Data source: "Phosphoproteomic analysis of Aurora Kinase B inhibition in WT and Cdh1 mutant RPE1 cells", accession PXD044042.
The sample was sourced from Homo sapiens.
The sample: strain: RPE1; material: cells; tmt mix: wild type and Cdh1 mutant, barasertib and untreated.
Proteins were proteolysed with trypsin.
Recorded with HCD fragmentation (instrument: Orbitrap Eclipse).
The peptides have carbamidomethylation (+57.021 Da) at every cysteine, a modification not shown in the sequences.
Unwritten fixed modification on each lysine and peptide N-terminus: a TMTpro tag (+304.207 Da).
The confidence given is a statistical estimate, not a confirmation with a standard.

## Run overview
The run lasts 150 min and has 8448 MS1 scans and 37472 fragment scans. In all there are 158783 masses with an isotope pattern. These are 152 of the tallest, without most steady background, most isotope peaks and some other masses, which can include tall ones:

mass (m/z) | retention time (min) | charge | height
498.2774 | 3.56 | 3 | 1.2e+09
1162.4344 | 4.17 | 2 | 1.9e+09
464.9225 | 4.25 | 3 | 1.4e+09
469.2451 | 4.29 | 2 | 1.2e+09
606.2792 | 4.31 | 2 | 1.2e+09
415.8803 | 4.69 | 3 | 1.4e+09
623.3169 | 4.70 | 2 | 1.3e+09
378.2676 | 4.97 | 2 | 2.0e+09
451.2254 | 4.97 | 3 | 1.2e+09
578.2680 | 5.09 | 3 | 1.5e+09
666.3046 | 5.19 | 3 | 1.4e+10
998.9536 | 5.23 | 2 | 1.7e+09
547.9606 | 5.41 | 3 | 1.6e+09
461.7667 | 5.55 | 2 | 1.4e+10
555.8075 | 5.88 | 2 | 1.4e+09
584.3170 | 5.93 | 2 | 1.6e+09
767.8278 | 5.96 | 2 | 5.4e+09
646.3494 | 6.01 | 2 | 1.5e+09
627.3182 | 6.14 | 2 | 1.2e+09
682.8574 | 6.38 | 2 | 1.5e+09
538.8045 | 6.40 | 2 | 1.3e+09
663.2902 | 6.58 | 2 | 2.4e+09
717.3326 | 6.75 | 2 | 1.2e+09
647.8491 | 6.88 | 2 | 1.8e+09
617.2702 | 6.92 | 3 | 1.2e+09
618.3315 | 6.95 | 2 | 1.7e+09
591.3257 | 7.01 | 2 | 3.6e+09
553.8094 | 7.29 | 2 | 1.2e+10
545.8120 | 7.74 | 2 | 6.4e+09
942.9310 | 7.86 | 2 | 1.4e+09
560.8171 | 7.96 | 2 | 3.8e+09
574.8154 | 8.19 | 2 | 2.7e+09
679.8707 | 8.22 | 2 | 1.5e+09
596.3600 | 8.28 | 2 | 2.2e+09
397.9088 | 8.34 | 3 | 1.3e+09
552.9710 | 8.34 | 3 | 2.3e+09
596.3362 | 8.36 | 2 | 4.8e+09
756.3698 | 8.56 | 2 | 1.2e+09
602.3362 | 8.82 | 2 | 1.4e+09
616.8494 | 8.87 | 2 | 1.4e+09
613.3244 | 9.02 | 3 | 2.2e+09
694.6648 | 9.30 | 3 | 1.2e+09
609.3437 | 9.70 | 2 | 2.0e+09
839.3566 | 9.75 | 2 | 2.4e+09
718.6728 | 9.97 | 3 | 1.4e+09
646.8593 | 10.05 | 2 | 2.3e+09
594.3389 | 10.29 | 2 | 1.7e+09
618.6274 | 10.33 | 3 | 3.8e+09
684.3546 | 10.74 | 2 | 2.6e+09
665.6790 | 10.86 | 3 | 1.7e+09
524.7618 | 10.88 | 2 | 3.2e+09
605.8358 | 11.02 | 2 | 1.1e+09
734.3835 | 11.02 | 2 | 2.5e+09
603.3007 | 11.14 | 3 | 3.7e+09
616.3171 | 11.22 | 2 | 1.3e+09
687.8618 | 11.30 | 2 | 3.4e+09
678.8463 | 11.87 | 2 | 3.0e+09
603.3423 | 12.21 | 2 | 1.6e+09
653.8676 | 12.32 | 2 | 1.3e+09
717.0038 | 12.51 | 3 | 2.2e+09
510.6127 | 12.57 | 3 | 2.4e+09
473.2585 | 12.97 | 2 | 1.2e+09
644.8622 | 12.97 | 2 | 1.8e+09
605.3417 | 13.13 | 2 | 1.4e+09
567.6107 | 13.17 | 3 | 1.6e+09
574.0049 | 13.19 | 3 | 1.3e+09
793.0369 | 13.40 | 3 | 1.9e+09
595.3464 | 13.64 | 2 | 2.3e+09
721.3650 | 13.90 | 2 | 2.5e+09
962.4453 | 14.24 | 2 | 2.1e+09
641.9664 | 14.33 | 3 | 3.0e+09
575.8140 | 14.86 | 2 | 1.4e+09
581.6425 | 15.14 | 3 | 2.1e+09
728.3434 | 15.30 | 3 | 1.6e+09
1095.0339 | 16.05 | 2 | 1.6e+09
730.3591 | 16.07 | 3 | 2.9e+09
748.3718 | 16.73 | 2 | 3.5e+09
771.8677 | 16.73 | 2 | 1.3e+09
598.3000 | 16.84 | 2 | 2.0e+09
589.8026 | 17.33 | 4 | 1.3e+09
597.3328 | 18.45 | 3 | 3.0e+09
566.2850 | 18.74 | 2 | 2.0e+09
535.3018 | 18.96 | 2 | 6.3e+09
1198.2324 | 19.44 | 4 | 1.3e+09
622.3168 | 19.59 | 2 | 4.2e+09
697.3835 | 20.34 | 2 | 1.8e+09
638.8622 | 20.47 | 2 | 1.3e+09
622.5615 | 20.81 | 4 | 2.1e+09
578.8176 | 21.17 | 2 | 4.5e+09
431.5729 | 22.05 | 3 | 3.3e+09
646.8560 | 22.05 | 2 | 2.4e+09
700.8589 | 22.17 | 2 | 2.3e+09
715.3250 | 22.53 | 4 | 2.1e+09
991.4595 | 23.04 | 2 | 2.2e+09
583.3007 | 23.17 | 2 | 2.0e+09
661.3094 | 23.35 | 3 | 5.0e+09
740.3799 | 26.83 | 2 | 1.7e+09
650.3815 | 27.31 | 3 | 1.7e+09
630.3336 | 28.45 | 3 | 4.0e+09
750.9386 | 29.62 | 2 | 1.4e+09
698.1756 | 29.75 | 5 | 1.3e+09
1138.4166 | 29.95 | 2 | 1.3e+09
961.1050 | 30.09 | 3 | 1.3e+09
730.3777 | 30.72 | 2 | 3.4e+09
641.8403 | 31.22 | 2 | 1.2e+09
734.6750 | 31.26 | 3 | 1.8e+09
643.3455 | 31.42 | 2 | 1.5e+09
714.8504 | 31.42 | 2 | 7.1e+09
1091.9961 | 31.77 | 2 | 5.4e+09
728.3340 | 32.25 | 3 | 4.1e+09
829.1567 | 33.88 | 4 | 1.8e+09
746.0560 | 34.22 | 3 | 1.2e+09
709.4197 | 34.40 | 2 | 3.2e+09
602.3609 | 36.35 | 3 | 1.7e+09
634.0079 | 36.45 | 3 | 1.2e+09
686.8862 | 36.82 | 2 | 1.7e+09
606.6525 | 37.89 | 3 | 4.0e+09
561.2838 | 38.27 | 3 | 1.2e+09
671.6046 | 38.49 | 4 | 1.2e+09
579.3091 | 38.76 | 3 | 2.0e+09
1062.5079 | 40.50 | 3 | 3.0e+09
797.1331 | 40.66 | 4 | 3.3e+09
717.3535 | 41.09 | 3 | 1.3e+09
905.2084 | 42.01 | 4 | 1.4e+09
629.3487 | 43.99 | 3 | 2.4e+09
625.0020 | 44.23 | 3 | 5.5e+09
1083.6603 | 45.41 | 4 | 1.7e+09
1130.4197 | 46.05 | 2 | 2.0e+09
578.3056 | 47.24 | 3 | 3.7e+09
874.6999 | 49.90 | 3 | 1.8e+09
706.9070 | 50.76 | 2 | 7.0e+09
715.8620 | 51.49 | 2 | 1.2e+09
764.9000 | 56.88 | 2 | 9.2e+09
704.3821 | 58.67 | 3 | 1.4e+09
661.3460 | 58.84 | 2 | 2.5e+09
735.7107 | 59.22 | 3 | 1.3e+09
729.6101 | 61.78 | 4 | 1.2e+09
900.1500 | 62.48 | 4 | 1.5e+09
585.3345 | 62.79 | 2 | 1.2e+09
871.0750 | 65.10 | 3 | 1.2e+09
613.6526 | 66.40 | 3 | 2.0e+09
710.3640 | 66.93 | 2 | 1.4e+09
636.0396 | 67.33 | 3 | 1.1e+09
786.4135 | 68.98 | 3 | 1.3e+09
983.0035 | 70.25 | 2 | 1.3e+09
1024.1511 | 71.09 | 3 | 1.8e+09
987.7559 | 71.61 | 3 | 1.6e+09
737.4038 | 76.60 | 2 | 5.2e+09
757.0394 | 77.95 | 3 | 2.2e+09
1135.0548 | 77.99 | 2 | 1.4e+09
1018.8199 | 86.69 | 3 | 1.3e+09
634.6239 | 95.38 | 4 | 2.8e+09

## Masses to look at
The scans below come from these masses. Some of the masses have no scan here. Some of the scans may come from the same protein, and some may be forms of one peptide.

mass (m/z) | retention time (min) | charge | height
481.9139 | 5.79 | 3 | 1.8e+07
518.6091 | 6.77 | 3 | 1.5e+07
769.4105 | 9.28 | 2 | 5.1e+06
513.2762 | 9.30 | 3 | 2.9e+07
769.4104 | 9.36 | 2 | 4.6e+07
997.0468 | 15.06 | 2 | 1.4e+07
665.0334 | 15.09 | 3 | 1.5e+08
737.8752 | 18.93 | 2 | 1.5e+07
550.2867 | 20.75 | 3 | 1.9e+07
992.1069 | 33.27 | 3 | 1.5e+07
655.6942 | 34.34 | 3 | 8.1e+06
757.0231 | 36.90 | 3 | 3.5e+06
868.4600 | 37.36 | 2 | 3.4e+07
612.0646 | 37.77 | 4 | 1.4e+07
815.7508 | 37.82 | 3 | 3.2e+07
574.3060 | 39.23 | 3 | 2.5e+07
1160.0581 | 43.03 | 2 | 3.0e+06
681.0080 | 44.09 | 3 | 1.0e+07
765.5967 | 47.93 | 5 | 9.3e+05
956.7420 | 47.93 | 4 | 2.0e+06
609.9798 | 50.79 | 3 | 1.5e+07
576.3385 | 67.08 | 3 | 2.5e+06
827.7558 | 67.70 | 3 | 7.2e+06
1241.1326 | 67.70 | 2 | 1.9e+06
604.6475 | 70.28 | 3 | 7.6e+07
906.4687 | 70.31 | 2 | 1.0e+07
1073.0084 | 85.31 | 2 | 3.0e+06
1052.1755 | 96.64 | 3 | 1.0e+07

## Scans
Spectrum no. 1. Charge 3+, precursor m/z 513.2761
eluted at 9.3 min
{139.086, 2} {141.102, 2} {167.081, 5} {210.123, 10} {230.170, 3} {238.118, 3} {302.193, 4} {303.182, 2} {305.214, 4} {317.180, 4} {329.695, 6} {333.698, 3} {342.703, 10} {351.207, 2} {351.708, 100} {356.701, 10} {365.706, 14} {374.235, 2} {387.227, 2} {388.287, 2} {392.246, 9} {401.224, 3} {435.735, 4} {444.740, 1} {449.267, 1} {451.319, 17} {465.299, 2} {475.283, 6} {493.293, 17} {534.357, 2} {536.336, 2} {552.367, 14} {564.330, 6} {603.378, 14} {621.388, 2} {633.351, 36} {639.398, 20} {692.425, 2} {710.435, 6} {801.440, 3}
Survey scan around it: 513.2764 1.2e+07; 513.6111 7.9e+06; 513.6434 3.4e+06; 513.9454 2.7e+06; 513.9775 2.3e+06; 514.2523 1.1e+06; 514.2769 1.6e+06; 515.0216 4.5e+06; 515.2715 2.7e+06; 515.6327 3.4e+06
Proposed sequence: STAS(+79.97)PASTK
Probability: 0.99
Source protein: MYND-type zinc finger-containing chromatin reader ZMYND8 (ZMYND8, Q9ULU4)
Fragment ions: 305.214 -> cleaved tag | 392.246 -> b1 | 451.319 -> y1 | 465.299 -> a2 | 475.283 -> b2-18 | 493.293 -> b2 | 534.357 -> y2-18 | 536.336 -> a3 | 552.367 -> y2 | 564.330 -> b3 | 621.388 -> y3-18 | 633.351 -> b4-98 | 639.398 -> y3 | 692.425 -> y4-18 | 710.435 -> y4 | 801.440 -> b6-98

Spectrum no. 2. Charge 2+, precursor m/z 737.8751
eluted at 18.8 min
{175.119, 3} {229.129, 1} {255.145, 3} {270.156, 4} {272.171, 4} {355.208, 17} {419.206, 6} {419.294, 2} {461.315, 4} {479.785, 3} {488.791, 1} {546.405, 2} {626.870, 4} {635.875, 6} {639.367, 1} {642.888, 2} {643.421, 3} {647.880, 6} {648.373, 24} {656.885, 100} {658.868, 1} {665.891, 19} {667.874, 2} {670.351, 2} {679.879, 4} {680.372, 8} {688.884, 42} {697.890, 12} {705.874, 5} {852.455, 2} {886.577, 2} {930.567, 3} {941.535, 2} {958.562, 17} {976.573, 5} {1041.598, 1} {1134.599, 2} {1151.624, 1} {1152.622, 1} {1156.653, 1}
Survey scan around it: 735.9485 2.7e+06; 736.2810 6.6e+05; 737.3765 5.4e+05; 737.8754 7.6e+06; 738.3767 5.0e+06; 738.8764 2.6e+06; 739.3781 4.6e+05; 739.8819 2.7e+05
Proposed sequence: RISLS(+79.97)DM(+15.99)PR
Probability: 0.55
Could also be: RIS(+79.97)LSDM(+15.99)PR (0.45)
Source protein: MYND-type zinc finger-containing chromatin reader ZMYND8 (ZMYND8, Q9ULU4)
Fragment ions, taking the likeliest candidate: 175.119 -> y1 | 255.145 -> y2-17 | 272.171 -> y2 | 355.208 -> y3-64 | 419.206 -> y3 | 461.315 -> b1 | 479.785 -> b6-98^2 | 546.405 -> a2 | 643.421 -> b3-18 | 688.884 -> p-98^2 | 705.874 -> p-64^2 | 958.562 -> b6-98

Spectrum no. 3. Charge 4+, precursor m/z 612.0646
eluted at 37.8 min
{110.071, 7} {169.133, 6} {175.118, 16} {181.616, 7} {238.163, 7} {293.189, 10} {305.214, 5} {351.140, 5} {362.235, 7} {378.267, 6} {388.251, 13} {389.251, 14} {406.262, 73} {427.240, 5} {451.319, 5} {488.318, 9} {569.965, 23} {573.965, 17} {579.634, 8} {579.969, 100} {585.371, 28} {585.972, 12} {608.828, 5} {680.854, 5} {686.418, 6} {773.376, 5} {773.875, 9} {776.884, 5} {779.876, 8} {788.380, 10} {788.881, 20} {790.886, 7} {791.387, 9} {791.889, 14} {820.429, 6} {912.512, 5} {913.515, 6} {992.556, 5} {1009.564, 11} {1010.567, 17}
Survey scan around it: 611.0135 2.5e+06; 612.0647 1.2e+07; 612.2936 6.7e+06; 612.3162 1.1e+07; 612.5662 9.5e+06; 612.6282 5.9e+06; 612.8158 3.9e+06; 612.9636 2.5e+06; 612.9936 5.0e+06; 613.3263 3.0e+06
Proposed sequence: TPPSTTVGSHS(+79.97)PPETPVLTR
Probability: 0.40
Could also be: TPPS(+79.97)TTVGSHSPPETPVLTR (0.15); TPPSTTVGS(+79.97)HSPPETPVLTR (0.10); TPPSTT(+79.97)VGSHSPPETPVLTR (0.10); something unlisted (0.25)
Source protein: MYND-type zinc finger-containing chromatin reader ZMYND8 (ZMYND8, Q9ULU4), if the peptide is right
Fragment ions, taking the likeliest candidate: 110.071 -> imm. H | 175.118 -> y1 | 293.189 -> y5^2 | 305.214 -> cleaved tag | 378.267 -> a1 | 389.251 -> y3 | 406.262 -> b1 | 488.318 -> y4 | 585.371 -> y5 | 686.418 -> y6 | 912.512 -> y8 | 1009.564 -> y9

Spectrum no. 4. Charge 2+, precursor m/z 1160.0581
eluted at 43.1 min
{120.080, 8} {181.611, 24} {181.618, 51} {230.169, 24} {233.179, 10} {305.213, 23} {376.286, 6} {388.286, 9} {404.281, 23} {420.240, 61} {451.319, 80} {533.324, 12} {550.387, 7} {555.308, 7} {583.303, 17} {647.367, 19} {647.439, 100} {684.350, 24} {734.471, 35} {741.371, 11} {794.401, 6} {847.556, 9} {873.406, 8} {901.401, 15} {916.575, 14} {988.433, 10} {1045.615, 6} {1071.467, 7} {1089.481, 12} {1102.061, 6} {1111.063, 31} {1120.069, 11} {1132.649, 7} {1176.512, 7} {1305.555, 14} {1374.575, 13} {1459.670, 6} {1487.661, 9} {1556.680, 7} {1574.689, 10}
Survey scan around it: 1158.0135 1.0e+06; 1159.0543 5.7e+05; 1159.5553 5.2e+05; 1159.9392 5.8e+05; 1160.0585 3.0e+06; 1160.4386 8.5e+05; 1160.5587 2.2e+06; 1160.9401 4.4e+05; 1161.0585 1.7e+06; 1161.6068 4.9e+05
Proposed sequence: DYTGCSTSES(+79.97)LSPVK
Probability: 0.99
Source protein: Myelin protein zero-like protein 1 (MPZL1, O95297)
Fragment ions: 305.213 -> cleaved tag | 420.240 -> b1 | 451.319 -> y1 | 550.387 -> y2 | 555.308 -> a2 | 583.303 -> b2 | 647.439 -> y3 | 684.350 -> b3 | 734.471 -> y4 | 741.371 -> b4 | 847.556 -> y5 | 873.406 -> a5 | 901.401 -> b5 | 916.575 -> y6-98 | 988.433 -> b6 | 1045.615 -> y7-98 | 1071.467 -> b7-18 | 1089.481 -> b7 | 1111.063 -> p-98^2 | 1132.649 -> y8-98 | 1176.512 -> b8 | 1305.555 -> b9 | 1374.575 -> b10-98 | 1487.661 -> b11-98 | 1574.689 -> b12-98

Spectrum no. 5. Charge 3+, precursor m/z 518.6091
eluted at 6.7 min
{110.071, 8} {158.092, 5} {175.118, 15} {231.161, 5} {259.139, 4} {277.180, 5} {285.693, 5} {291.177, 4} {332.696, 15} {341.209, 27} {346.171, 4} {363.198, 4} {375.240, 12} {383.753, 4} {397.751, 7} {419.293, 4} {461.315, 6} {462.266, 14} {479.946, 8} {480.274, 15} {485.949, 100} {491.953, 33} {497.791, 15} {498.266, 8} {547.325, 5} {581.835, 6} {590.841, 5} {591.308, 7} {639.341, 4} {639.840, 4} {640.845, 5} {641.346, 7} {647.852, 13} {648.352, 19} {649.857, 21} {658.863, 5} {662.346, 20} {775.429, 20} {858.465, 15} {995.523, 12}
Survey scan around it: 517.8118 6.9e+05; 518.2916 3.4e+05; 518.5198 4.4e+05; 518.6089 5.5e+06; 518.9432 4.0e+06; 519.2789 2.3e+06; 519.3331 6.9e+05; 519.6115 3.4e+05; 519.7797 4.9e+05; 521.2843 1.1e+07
Proposed sequence: RHT(+79.97)LAEVSTR
Probability: 0.99
Source protein: Serine/threonine-protein kinase SIK1 (SIK1, P57059)
Fragment ions: 110.071 -> imm. H | 158.092 -> y1-17 | 175.118 -> y1 | 231.161 -> b1^2 | 259.139 -> y2-17 | 291.177 -> b2-17^2 | 341.209 -> b3-98^2 | 346.171 -> y3-17 | 363.198 -> y3 | 397.751 -> b4-98^2 | 461.315 -> b1 | 462.266 -> y4 | 485.949 -> p-98^3 | 497.791 -> b6-98^2 | 498.266 -> y9-98^2 | 547.325 -> b7-98^2 | 590.841 -> b8-98^2 | 591.308 -> y5 | 662.346 -> y6 | 775.429 -> y7 | 858.465 -> y8-98 | 995.523 -> y9-98

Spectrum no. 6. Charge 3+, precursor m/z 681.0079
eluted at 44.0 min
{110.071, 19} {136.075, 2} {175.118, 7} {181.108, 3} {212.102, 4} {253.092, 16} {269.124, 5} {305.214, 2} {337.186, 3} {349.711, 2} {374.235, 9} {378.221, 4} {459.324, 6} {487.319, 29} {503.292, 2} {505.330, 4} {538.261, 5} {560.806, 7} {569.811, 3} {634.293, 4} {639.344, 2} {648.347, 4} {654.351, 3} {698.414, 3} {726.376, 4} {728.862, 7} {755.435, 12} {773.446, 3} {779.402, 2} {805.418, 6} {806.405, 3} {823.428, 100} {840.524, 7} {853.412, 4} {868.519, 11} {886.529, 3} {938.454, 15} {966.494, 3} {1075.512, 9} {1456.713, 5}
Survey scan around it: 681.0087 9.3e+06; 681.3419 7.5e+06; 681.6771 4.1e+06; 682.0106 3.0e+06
Proposed sequence: S(+79.97)IPNGLHDPSSTYIR
Probability: 0.99
Source protein: Coiled-coil domain-containing protein 85C (CCDC85C, A6NKD9)
Fragment ions: 110.071 -> imm. H | 136.075 -> imm. Y | 175.118 -> y1 | 212.102 -> int PN | 253.092 -> int HD | 269.124 -> int PNG | 305.214 -> cleaved tag | 487.319 -> b2-98 | 503.292 -> b7-98^2 | 538.261 -> y9^2 | 560.806 -> b8-98^2 | 634.293 -> int PNGLHD | 639.344 -> y5 | 648.347 -> p-98^3 | 654.351 -> a3 | 698.414 -> b4-98 | 726.376 -> y6 | 728.862 -> y13^2 | 755.435 -> b5-98 | 805.418 -> y7-18 | 806.405 -> y7-17 | 823.428 -> y7 | 853.412 -> b5 | 868.519 -> b6-98 | 938.454 -> y8 | 966.494 -> b6 | 1075.512 -> y9 | 1456.713 -> y13

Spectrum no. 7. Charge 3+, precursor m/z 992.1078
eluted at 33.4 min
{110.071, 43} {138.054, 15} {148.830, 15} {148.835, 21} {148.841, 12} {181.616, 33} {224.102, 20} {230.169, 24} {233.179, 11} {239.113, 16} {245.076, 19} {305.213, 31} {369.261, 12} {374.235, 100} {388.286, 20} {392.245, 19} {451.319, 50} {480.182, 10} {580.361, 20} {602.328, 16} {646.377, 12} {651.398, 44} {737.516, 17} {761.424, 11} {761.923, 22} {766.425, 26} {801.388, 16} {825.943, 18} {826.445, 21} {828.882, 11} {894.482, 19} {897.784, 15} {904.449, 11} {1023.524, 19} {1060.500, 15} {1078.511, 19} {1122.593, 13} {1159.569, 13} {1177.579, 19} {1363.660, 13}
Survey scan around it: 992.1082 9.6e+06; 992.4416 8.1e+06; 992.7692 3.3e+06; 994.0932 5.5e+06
Proposed sequence: S(+79.97)PMSTNSSVHTGS(+79.97)DVEQDAEK
Probability: 0.85
Could also be: S(+79.97)PMSTNSSVHT(+79.97)GSDVEQDAEK (0.05)
Source protein: MYND-type zinc finger-containing chromatin reader ZMYND8 (ZMYND8, Q9ULU4)
Fragment ions, taking the likeliest candidate: 110.071 -> imm. H | 305.213 -> cleaved tag | 451.319 -> y1 | 580.361 -> y2 | 602.328 -> b3-98 | 651.398 -> y3 | 766.425 -> y4 | 801.388 -> y12-98^2 | 894.482 -> y5 | 904.449 -> b6-98 | 1023.524 -> y6 | 1078.511 -> b8-98 | 1122.593 -> y7 | 1177.579 -> b9-98 | 1363.660 -> y10-98

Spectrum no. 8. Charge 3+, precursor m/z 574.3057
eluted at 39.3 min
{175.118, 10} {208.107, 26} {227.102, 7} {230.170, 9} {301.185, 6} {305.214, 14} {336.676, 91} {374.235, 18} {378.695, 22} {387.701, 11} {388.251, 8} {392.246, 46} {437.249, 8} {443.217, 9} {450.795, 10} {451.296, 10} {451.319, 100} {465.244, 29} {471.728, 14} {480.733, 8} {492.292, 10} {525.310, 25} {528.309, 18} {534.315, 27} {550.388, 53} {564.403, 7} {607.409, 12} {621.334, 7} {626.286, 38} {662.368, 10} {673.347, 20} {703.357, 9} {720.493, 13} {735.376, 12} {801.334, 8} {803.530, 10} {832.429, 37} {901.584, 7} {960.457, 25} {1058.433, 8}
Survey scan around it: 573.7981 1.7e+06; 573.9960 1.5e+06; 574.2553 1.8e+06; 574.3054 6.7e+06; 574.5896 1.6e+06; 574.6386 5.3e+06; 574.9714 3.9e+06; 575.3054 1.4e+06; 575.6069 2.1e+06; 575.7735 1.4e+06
Proposed sequence: SPS(+79.97)DTEGLVK
Probability: 0.65
Could also be: SPSDT(+79.97)EGLVK (0.20); S(+79.97)PSDTEGLVK (0.15)
Source protein: Myelin protein zero-like protein 1 (MPZL1, O95297)
Fragment ions, taking the likeliest candidate: 305.214 -> cleaved tag | 392.246 -> b1 | 451.319 -> y1 | 550.388 -> y2 | 673.347 -> b4-98 | 720.493 -> y4 | 960.457 -> b7-98 | 1058.433 -> b7

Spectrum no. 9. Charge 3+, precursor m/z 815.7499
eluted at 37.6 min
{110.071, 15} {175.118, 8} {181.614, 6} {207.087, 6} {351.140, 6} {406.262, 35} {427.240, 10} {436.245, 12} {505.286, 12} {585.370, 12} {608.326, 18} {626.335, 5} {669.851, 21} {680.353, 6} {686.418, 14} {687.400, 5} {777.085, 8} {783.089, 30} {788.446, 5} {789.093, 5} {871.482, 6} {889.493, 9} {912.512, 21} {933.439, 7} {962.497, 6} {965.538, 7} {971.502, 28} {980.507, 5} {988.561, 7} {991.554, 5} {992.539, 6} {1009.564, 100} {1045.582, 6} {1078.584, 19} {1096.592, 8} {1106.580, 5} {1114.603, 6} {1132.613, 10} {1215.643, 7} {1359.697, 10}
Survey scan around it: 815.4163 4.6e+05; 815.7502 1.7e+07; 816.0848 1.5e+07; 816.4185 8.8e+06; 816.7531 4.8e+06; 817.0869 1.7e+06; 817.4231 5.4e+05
Proposed sequence: TPPSTTVGSHS(+79.97)PPETPVLTR
Probability: 0.99
Source protein: MYND-type zinc finger-containing chromatin reader ZMYND8 (ZMYND8, Q9ULU4)
Fragment ions: 110.071 -> imm. H | 175.118 -> y1 | 406.262 -> b1 | 505.286 -> y9^2 | 585.370 -> y5 | 608.326 -> y11-98^2 | 626.335 -> b10-18^2 | 669.851 -> b11-98^2 | 680.353 -> y13-98^2 | 686.418 -> y6 | 687.400 -> b4 | 783.089 -> p-98^3 | 788.446 -> b5 | 871.482 -> b6-18 | 889.493 -> b6 | 912.512 -> y8 | 971.502 -> y19-98^2 | 988.561 -> b7 | 991.554 -> y9-18 | 992.539 -> y9-17 | 1009.564 -> y9 | 1045.582 -> b8 | 1078.584 -> y10-98 | 1114.603 -> b9-18 | 1132.613 -> b9 | 1215.643 -> y11-98 | 1359.697 -> y13-98

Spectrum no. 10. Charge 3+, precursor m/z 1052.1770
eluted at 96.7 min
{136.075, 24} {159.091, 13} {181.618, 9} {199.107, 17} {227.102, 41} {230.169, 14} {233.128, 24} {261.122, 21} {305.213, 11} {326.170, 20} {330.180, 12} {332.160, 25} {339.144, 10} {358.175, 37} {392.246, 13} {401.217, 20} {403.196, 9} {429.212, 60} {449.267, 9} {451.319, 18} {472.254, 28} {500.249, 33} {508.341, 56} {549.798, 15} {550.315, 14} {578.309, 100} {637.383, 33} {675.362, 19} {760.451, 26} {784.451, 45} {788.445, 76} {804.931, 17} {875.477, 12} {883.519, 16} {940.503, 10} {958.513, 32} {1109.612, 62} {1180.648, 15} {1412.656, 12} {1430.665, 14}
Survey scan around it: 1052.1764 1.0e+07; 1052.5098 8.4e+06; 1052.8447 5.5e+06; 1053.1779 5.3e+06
Proposed sequence: SGEPLST(+79.97)WCGSPPYAAPEVFEGK
Probability: 0.50
Could also be: SGEPLSTWCGS(+79.97)PPYAAPEVFEGK (0.45)
Source protein: Serine/threonine-protein kinase SIK1 (SIK1, P57059)
Fragment ions, taking the likeliest candidate: 136.075 -> imm. Y | 159.091 -> imm. W | 199.107 -> int EP-28 | 227.102 -> int EP | 233.128 -> int PY-28 | 261.122 -> int PY | 305.213 -> cleaved tag | 326.170 -> int PEV | 332.160 -> int PYA | 358.175 -> int PPY | 392.246 -> b1 | 403.196 -> int PYAA | 429.212 -> int PPYA | 449.267 -> b2 | 451.319 -> y1 | 500.249 -> int PPYAA | 508.341 -> y2 | 550.315 -> a3 | 578.309 -> b3 | 637.383 -> y3 | 675.362 -> b4 | 760.451 -> a5 | 784.451 -> y4 | 788.445 -> b5 | 804.931 -> y12^2 | 875.477 -> b6 | 883.519 -> y5 | 958.513 -> b7-98 | 1109.612 -> y7 | 1180.648 -> y8

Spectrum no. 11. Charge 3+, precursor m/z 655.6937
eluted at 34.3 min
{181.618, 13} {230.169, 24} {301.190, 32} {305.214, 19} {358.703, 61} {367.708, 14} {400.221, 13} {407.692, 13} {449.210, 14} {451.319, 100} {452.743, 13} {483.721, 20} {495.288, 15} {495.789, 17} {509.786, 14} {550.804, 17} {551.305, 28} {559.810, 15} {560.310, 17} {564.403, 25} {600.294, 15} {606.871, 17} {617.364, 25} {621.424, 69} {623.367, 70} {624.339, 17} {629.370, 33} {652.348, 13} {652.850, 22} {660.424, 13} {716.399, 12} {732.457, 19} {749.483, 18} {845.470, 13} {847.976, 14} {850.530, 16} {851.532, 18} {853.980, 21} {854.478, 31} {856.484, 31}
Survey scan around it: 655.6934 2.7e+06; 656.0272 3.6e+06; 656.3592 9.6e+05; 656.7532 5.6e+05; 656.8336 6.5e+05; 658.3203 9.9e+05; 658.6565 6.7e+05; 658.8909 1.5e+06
Proposed sequence: RAS(+79.97)DTSLTQGLK
Probability: 0.98
Source protein: Serine/threonine-protein kinase SIK1 (SIK1, P57059)
Fragment ions: 301.190 -> b3-98^2 | 305.214 -> cleaved tag | 358.703 -> b4-98^2 | 400.221 -> int LTQG | 407.692 -> b4^2 | 449.210 -> b5-18^2 | 451.319 -> y1 | 452.743 -> b6-98^2 | 559.810 -> b8-98^2 | 560.310 -> b8-98^2 13C | 564.403 -> y2 | 621.424 -> y3 | 652.348 -> b10-98^2 | 716.399 -> b4-98 | 732.457 -> y4-17 | 749.483 -> y4 | 850.530 -> y5 | 851.532 -> y5 13C

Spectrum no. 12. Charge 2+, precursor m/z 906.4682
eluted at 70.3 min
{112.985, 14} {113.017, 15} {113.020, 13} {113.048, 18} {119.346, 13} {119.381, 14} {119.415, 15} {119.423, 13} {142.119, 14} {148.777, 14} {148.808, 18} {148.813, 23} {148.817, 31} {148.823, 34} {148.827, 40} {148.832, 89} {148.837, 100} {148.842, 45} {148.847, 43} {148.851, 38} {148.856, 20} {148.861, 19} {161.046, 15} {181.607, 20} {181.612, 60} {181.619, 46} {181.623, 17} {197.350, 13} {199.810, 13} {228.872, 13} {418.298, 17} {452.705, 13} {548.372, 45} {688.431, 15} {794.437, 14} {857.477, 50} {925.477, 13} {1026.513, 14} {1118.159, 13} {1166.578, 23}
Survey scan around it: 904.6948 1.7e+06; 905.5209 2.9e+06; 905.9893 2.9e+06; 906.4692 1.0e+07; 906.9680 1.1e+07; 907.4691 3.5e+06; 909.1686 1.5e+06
Proposed sequence: LNFDMTAS(+79.97)PK
Probability: 0.99
Source protein: MYND-type zinc finger-containing chromatin reader ZMYND8 (ZMYND8, Q9ULU4)
Fragment ions: 418.298 -> b1 | 548.372 -> y2 | 688.431 -> y4-98 | 794.437 -> b4 | 857.477 -> p-98^2 | 925.477 -> b5 | 1166.578 -> b8-98

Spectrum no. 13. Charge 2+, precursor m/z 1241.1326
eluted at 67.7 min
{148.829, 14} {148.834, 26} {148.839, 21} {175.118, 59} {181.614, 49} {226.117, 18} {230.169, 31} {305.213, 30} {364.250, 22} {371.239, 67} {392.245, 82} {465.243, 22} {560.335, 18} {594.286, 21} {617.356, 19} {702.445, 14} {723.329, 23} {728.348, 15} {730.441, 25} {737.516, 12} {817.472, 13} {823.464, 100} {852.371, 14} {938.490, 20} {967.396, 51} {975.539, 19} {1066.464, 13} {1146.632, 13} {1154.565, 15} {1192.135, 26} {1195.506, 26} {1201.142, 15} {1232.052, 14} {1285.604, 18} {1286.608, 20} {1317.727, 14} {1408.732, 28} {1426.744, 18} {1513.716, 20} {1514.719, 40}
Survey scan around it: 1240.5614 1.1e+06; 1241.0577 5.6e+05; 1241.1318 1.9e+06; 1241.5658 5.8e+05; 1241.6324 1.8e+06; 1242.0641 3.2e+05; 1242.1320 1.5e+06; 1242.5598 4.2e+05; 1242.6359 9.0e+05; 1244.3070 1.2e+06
Proposed sequence: SPAGLSGTPATQGLLGACS(+79.97)PVR
Probability: 0.90
Source protein: Serine/threonine-protein kinase SIK1 (SIK1, P57059)
Fragment ions: 175.118 -> y1 | 226.117 -> int PAG | 305.213 -> cleaved tag | 364.250 -> a1 | 371.239 -> y3 | 392.245 -> b1 | 560.335 -> b3 | 617.356 -> b4 | 702.445 -> a5 | 728.348 -> y7-98 | 730.441 -> b5 | 817.472 -> b6 | 975.539 -> b8 | 1192.135 -> p-98^2 | 1408.732 -> y14-98

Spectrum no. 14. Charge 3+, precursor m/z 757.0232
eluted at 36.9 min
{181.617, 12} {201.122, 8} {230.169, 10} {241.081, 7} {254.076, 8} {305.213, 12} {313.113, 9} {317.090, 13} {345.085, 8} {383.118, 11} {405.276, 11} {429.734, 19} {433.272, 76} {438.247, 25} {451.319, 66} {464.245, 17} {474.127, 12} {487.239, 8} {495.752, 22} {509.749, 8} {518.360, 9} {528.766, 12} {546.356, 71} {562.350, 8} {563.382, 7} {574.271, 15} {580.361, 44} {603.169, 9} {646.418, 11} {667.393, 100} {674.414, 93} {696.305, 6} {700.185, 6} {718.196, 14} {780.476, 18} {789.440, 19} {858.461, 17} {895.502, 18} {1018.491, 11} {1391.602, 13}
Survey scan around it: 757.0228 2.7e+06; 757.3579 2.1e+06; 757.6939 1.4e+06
Proposed sequence: QLQDS(+79.97)CEEDLSEK
Probability: 0.99
Source protein: Coiled-coil domain-containing protein 85C (CCDC85C, A6NKD9)
Fragment ions: 201.122 -> int LS | 305.213 -> cleaved tag | 405.276 -> a1 | 433.272 -> b1 | 451.319 -> y1 | 518.360 -> a2 | 546.356 -> b2 | 562.350 -> y2-18 | 580.361 -> y2 | 646.418 -> a3 | 667.393 -> y3 | 674.414 -> b3 | 780.476 -> y4 | 789.440 -> b4 | 858.461 -> b5-98 | 895.502 -> y5 | 1018.491 -> b6-98 | 1391.602 -> b9-98

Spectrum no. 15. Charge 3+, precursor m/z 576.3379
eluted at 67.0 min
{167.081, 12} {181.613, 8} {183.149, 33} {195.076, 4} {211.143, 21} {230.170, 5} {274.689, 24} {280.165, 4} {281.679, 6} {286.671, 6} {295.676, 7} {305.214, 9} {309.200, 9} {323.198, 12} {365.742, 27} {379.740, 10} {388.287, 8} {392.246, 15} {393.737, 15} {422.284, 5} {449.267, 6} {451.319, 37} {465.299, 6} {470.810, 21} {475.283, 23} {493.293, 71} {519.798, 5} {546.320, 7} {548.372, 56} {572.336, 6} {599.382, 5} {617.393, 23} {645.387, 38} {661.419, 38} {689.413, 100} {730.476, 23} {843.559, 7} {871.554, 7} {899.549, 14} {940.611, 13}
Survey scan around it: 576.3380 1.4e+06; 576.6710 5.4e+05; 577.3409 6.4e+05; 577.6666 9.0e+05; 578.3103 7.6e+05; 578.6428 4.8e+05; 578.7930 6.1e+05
Proposed sequence: STPVPLIS(+79.97)PK
Probability: 0.99
Source protein: MYND-type zinc finger-containing chromatin reader ZMYND8 (ZMYND8, Q9ULU4)
Fragment ions: 183.149 -> int PL-28 | 211.143 -> int PL | 274.689 -> y2^2 | 305.214 -> cleaved tag | 309.200 -> y3-98^2 | 365.742 -> y4-98^2 | 392.246 -> b1 | 422.284 -> y5-98^2 | 451.319 -> y1 | 465.299 -> a2 | 470.810 -> y6-98^2 | 475.283 -> b2-18 | 493.293 -> b2 | 519.798 -> y6^2 | 548.372 -> y2 | 572.336 -> b3-18 | 617.393 -> y3-98 | 661.419 -> a4 | 689.413 -> b4 | 730.476 -> y4-98 | 843.559 -> y5-98 | 871.554 -> a6 | 899.549 -> b6 | 940.611 -> y6-98

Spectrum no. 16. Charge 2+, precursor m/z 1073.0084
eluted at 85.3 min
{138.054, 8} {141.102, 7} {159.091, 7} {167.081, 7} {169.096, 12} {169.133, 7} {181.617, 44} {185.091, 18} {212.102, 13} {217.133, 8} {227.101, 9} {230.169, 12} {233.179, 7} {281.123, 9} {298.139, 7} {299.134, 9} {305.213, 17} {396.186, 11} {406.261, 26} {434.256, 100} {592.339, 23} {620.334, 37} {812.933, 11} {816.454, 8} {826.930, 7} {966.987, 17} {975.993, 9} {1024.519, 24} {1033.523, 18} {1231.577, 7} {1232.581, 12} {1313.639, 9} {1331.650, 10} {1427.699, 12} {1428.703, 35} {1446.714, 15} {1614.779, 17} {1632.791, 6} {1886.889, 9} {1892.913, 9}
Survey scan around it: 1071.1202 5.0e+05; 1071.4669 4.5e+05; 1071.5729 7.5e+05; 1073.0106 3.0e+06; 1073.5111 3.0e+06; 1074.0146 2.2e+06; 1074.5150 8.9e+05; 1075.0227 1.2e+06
Proposed sequence: EWPVSSFNRPFPNS(+79.97)P
Probability: 0.85
Could also be: something unlisted (0.15)
Source protein: Myb/SANT-like DNA-binding domain-containing protein 3 (MSANTD3, Q96H12)
Fragment ions: 159.091 -> imm. W | 185.091 -> y2-98 | 212.102 -> int PN | 299.134 -> y3-98 | 305.213 -> cleaved tag | 396.186 -> y4-98 | 406.261 -> a1 | 434.256 -> b1 | 592.339 -> a2 | 620.334 -> b2 | 816.454 -> b4 | 1231.577 -> y11-98 | 1427.699 -> y13-98

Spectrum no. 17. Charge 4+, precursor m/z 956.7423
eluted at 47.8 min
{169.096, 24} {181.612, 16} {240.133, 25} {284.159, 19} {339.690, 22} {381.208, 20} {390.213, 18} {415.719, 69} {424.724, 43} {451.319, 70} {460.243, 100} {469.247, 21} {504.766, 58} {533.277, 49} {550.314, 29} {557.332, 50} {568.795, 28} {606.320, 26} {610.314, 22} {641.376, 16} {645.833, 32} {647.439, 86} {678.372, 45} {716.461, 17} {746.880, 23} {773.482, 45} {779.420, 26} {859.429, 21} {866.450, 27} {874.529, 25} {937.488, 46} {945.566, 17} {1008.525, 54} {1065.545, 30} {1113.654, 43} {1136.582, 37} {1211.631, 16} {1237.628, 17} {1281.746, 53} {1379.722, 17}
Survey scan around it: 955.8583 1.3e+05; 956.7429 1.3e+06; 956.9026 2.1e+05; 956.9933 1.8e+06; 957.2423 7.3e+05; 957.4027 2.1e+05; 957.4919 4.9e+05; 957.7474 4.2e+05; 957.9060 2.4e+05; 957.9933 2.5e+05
Proposed sequence: SSAQTSAAGATATTSTSSTVTVTAPAPAATGS(+79.97)PVK
Probability: 0.99
Source protein: MYND-type zinc finger-containing chromatin reader ZMYND8 (ZMYND8, Q9ULU4)
Fragment ions: 169.096 -> int AP | 240.133 -> int APA | 451.319 -> y1 | 550.314 -> b3 | 557.332 -> y9-98^2 | 606.320 -> y9^2 | 641.376 -> y11-98^2 | 647.439 -> y3 | 678.372 -> b4 | 716.461 -> y4-98 | 773.482 -> y5-98 | 779.420 -> b5 | 866.450 -> b6 | 874.529 -> y6-98 | 937.488 -> b7 | 945.566 -> y7-98 | 1008.525 -> b8 | 1065.545 -> b9 | 1113.654 -> y9-98 | 1136.582 -> b10 | 1211.631 -> y9 | 1237.628 -> b11 | 1281.746 -> y11-98 | 1379.722 -> y11

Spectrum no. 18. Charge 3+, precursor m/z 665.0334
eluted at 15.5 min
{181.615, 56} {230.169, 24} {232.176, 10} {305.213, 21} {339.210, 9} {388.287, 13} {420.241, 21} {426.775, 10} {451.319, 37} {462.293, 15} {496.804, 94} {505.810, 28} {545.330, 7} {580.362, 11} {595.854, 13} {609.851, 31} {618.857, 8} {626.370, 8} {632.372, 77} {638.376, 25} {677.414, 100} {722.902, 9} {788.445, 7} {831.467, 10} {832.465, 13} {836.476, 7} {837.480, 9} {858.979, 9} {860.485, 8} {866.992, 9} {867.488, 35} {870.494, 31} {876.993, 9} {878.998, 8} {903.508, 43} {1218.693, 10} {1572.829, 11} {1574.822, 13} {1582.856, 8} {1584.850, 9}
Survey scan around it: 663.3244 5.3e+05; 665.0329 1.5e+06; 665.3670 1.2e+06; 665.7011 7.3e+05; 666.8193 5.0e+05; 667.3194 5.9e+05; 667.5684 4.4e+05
Proposed sequence: DKAS(+79.97)PEPEK
Probability: 0.99
Source protein: MYND-type zinc finger-containing chromatin reader ZMYND8 (ZMYND8, Q9ULU4)
Fragment ions: 305.213 -> cleaved tag | 339.210 -> y3^2 | 420.241 -> b1 | 426.775 -> b2^2 | 451.319 -> y1 | 462.293 -> b3^2 | 496.804 -> b4-98^2 | 545.330 -> b5-98^2 | 580.362 -> y2 | 609.851 -> b6-98^2 | 632.372 -> p-98^3 | 677.414 -> y3 | 722.902 -> b8-98^2 | 788.445 -> y4-18 | 903.508 -> y5 | 1218.693 -> b6-98

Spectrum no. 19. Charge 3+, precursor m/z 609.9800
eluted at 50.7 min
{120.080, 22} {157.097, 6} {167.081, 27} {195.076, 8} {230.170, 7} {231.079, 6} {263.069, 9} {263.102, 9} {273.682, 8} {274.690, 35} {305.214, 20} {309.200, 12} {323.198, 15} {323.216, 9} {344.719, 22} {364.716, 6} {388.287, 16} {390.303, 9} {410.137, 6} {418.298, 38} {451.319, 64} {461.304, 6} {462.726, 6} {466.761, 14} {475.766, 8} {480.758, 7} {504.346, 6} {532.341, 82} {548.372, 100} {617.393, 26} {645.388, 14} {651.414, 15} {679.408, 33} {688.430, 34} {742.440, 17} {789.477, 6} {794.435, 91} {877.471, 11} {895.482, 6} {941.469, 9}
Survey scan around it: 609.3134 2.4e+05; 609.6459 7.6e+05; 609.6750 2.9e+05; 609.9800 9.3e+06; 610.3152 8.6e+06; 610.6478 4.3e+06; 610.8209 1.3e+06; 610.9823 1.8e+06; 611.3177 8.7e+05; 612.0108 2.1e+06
Compared with scan 12, the neutral mass is about 16.00 Da heavier. Recurring here: that scan's b1, b4 and y2. Shifted by that mass: that scan's b5 to 941.469.
Proposed sequence: LNFDM(+15.99)TAS(+79.97)PK
Probability: 0.99
Source protein: MYND-type zinc finger-containing chromatin reader ZMYND8 (ZMYND8, Q9ULU4)
Fragment ions: 120.080 -> imm. F | 263.069 -> int DM(+15.99) | 263.102 -> int FD | 274.690 -> y2^2 | 305.214 -> cleaved tag | 309.200 -> y3-98^2 | 344.719 -> y4-98^2 | 390.303 -> a1 | 410.137 -> int FDM(+15.99) | 418.298 -> b1 | 451.319 -> y1 | 504.346 -> a2 | 532.341 -> b2 | 548.372 -> y2 | 617.393 -> y3-98 | 651.414 -> a3 | 679.408 -> b3 | 688.430 -> y4-98 | 789.477 -> y5-98 | 794.435 -> b4 | 877.471 -> b5-64 | 941.469 -> b5

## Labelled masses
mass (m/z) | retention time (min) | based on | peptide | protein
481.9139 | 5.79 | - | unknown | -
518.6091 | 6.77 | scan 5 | RHT(+79.97)LAEVSTR | SIK1
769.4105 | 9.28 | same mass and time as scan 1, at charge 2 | STAS(+79.97)PASTK | ZMYND8
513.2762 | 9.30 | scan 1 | STAS(+79.97)PASTK | ZMYND8
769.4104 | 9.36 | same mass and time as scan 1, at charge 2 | STAS(+79.97)PASTK | ZMYND8
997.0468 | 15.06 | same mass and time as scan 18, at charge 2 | DKAS(+79.97)PEPEK | ZMYND8
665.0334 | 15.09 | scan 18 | DKAS(+79.97)PEPEK | ZMYND8
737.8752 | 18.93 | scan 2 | RISLS(+79.97)DM(+15.99)PR (site uncertain) | ZMYND8
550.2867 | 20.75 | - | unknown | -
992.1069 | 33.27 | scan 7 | S(+79.97)PMSTNSSVHTGS(+79.97)DVEQDAEK (site uncertain) | ZMYND8
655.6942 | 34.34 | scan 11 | RAS(+79.97)DTSLTQGLK | SIK1
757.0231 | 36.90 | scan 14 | QLQDS(+79.97)CEEDLSEK | CCDC85C
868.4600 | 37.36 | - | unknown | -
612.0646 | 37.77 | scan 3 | TPPSTTVGSHS(+79.97)PPETPVLTR (only a guess) | ZMYND8, if the peptide is right
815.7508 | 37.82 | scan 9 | TPPSTTVGSHS(+79.97)PPETPVLTR | ZMYND8
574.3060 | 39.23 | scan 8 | SPS(+79.97)DTEGLVK (site uncertain) | MPZL1
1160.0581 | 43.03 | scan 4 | DYTGCSTSES(+79.97)LSPVK | MPZL1
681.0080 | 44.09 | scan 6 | S(+79.97)IPNGLHDPSSTYIR | CCDC85C
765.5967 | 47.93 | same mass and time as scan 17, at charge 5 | SSAQTSAAGATATTSTSSTVTVTAPAPAATGS(+79.97)PVK | ZMYND8
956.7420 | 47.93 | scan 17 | SSAQTSAAGATATTSTSSTVTVTAPAPAATGS(+79.97)PVK | ZMYND8
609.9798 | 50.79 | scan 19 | LNFDM(+15.99)TAS(+79.97)PK | ZMYND8
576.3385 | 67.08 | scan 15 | STPVPLIS(+79.97)PK | ZMYND8
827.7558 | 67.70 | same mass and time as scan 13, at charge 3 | SPAGLSGTPATQGLLGACS(+79.97)PVR | SIK1
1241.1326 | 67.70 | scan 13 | SPAGLSGTPATQGLLGACS(+79.97)PVR | SIK1
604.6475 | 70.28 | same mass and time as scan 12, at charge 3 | LNFDMTAS(+79.97)PK | ZMYND8
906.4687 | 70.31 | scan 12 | LNFDMTAS(+79.97)PK | ZMYND8
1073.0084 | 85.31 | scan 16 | EWPVSSFNRPFPNS(+79.97)P | MSANTD3
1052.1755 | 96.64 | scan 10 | SGEPLST(+79.97)WCGSPPYAAPEVFEGK (site uncertain) | SIK1

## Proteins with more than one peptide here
- Scans 1, 2, 7, 9, 12, 15, 17, 18 and 19: 8 peptides of MYND-type zinc finger-containing chromatin reader ZMYND8 (ZMYND8, Q9ULU4). These scans cover residues 399-408, 423-452, 472-480, 540-549, 665-673 and 746-800 of its 1186 residues. Scan 3 may belong here too.
- Scans 4 and 8: 2 peptides of Myelin protein zero-like protein 1 (MPZL1, O95297). These scans cover residues 199-213 and 219-228 of its 269 residues.
- Scans 5, 10, 11 and 13: 4 peptides of Serine/threonine-protein kinase SIK1 (SIK1, P57059). These scans cover residues 176-198, 471-480, 516-537 and 573-584 of its 783 residues.
- Scans 6 and 14: 2 peptides of Coiled-coil domain-containing protein 85C (CCDC85C, A6NKD9). These scans cover residues 258-272 and 368-380 of its 419 residues.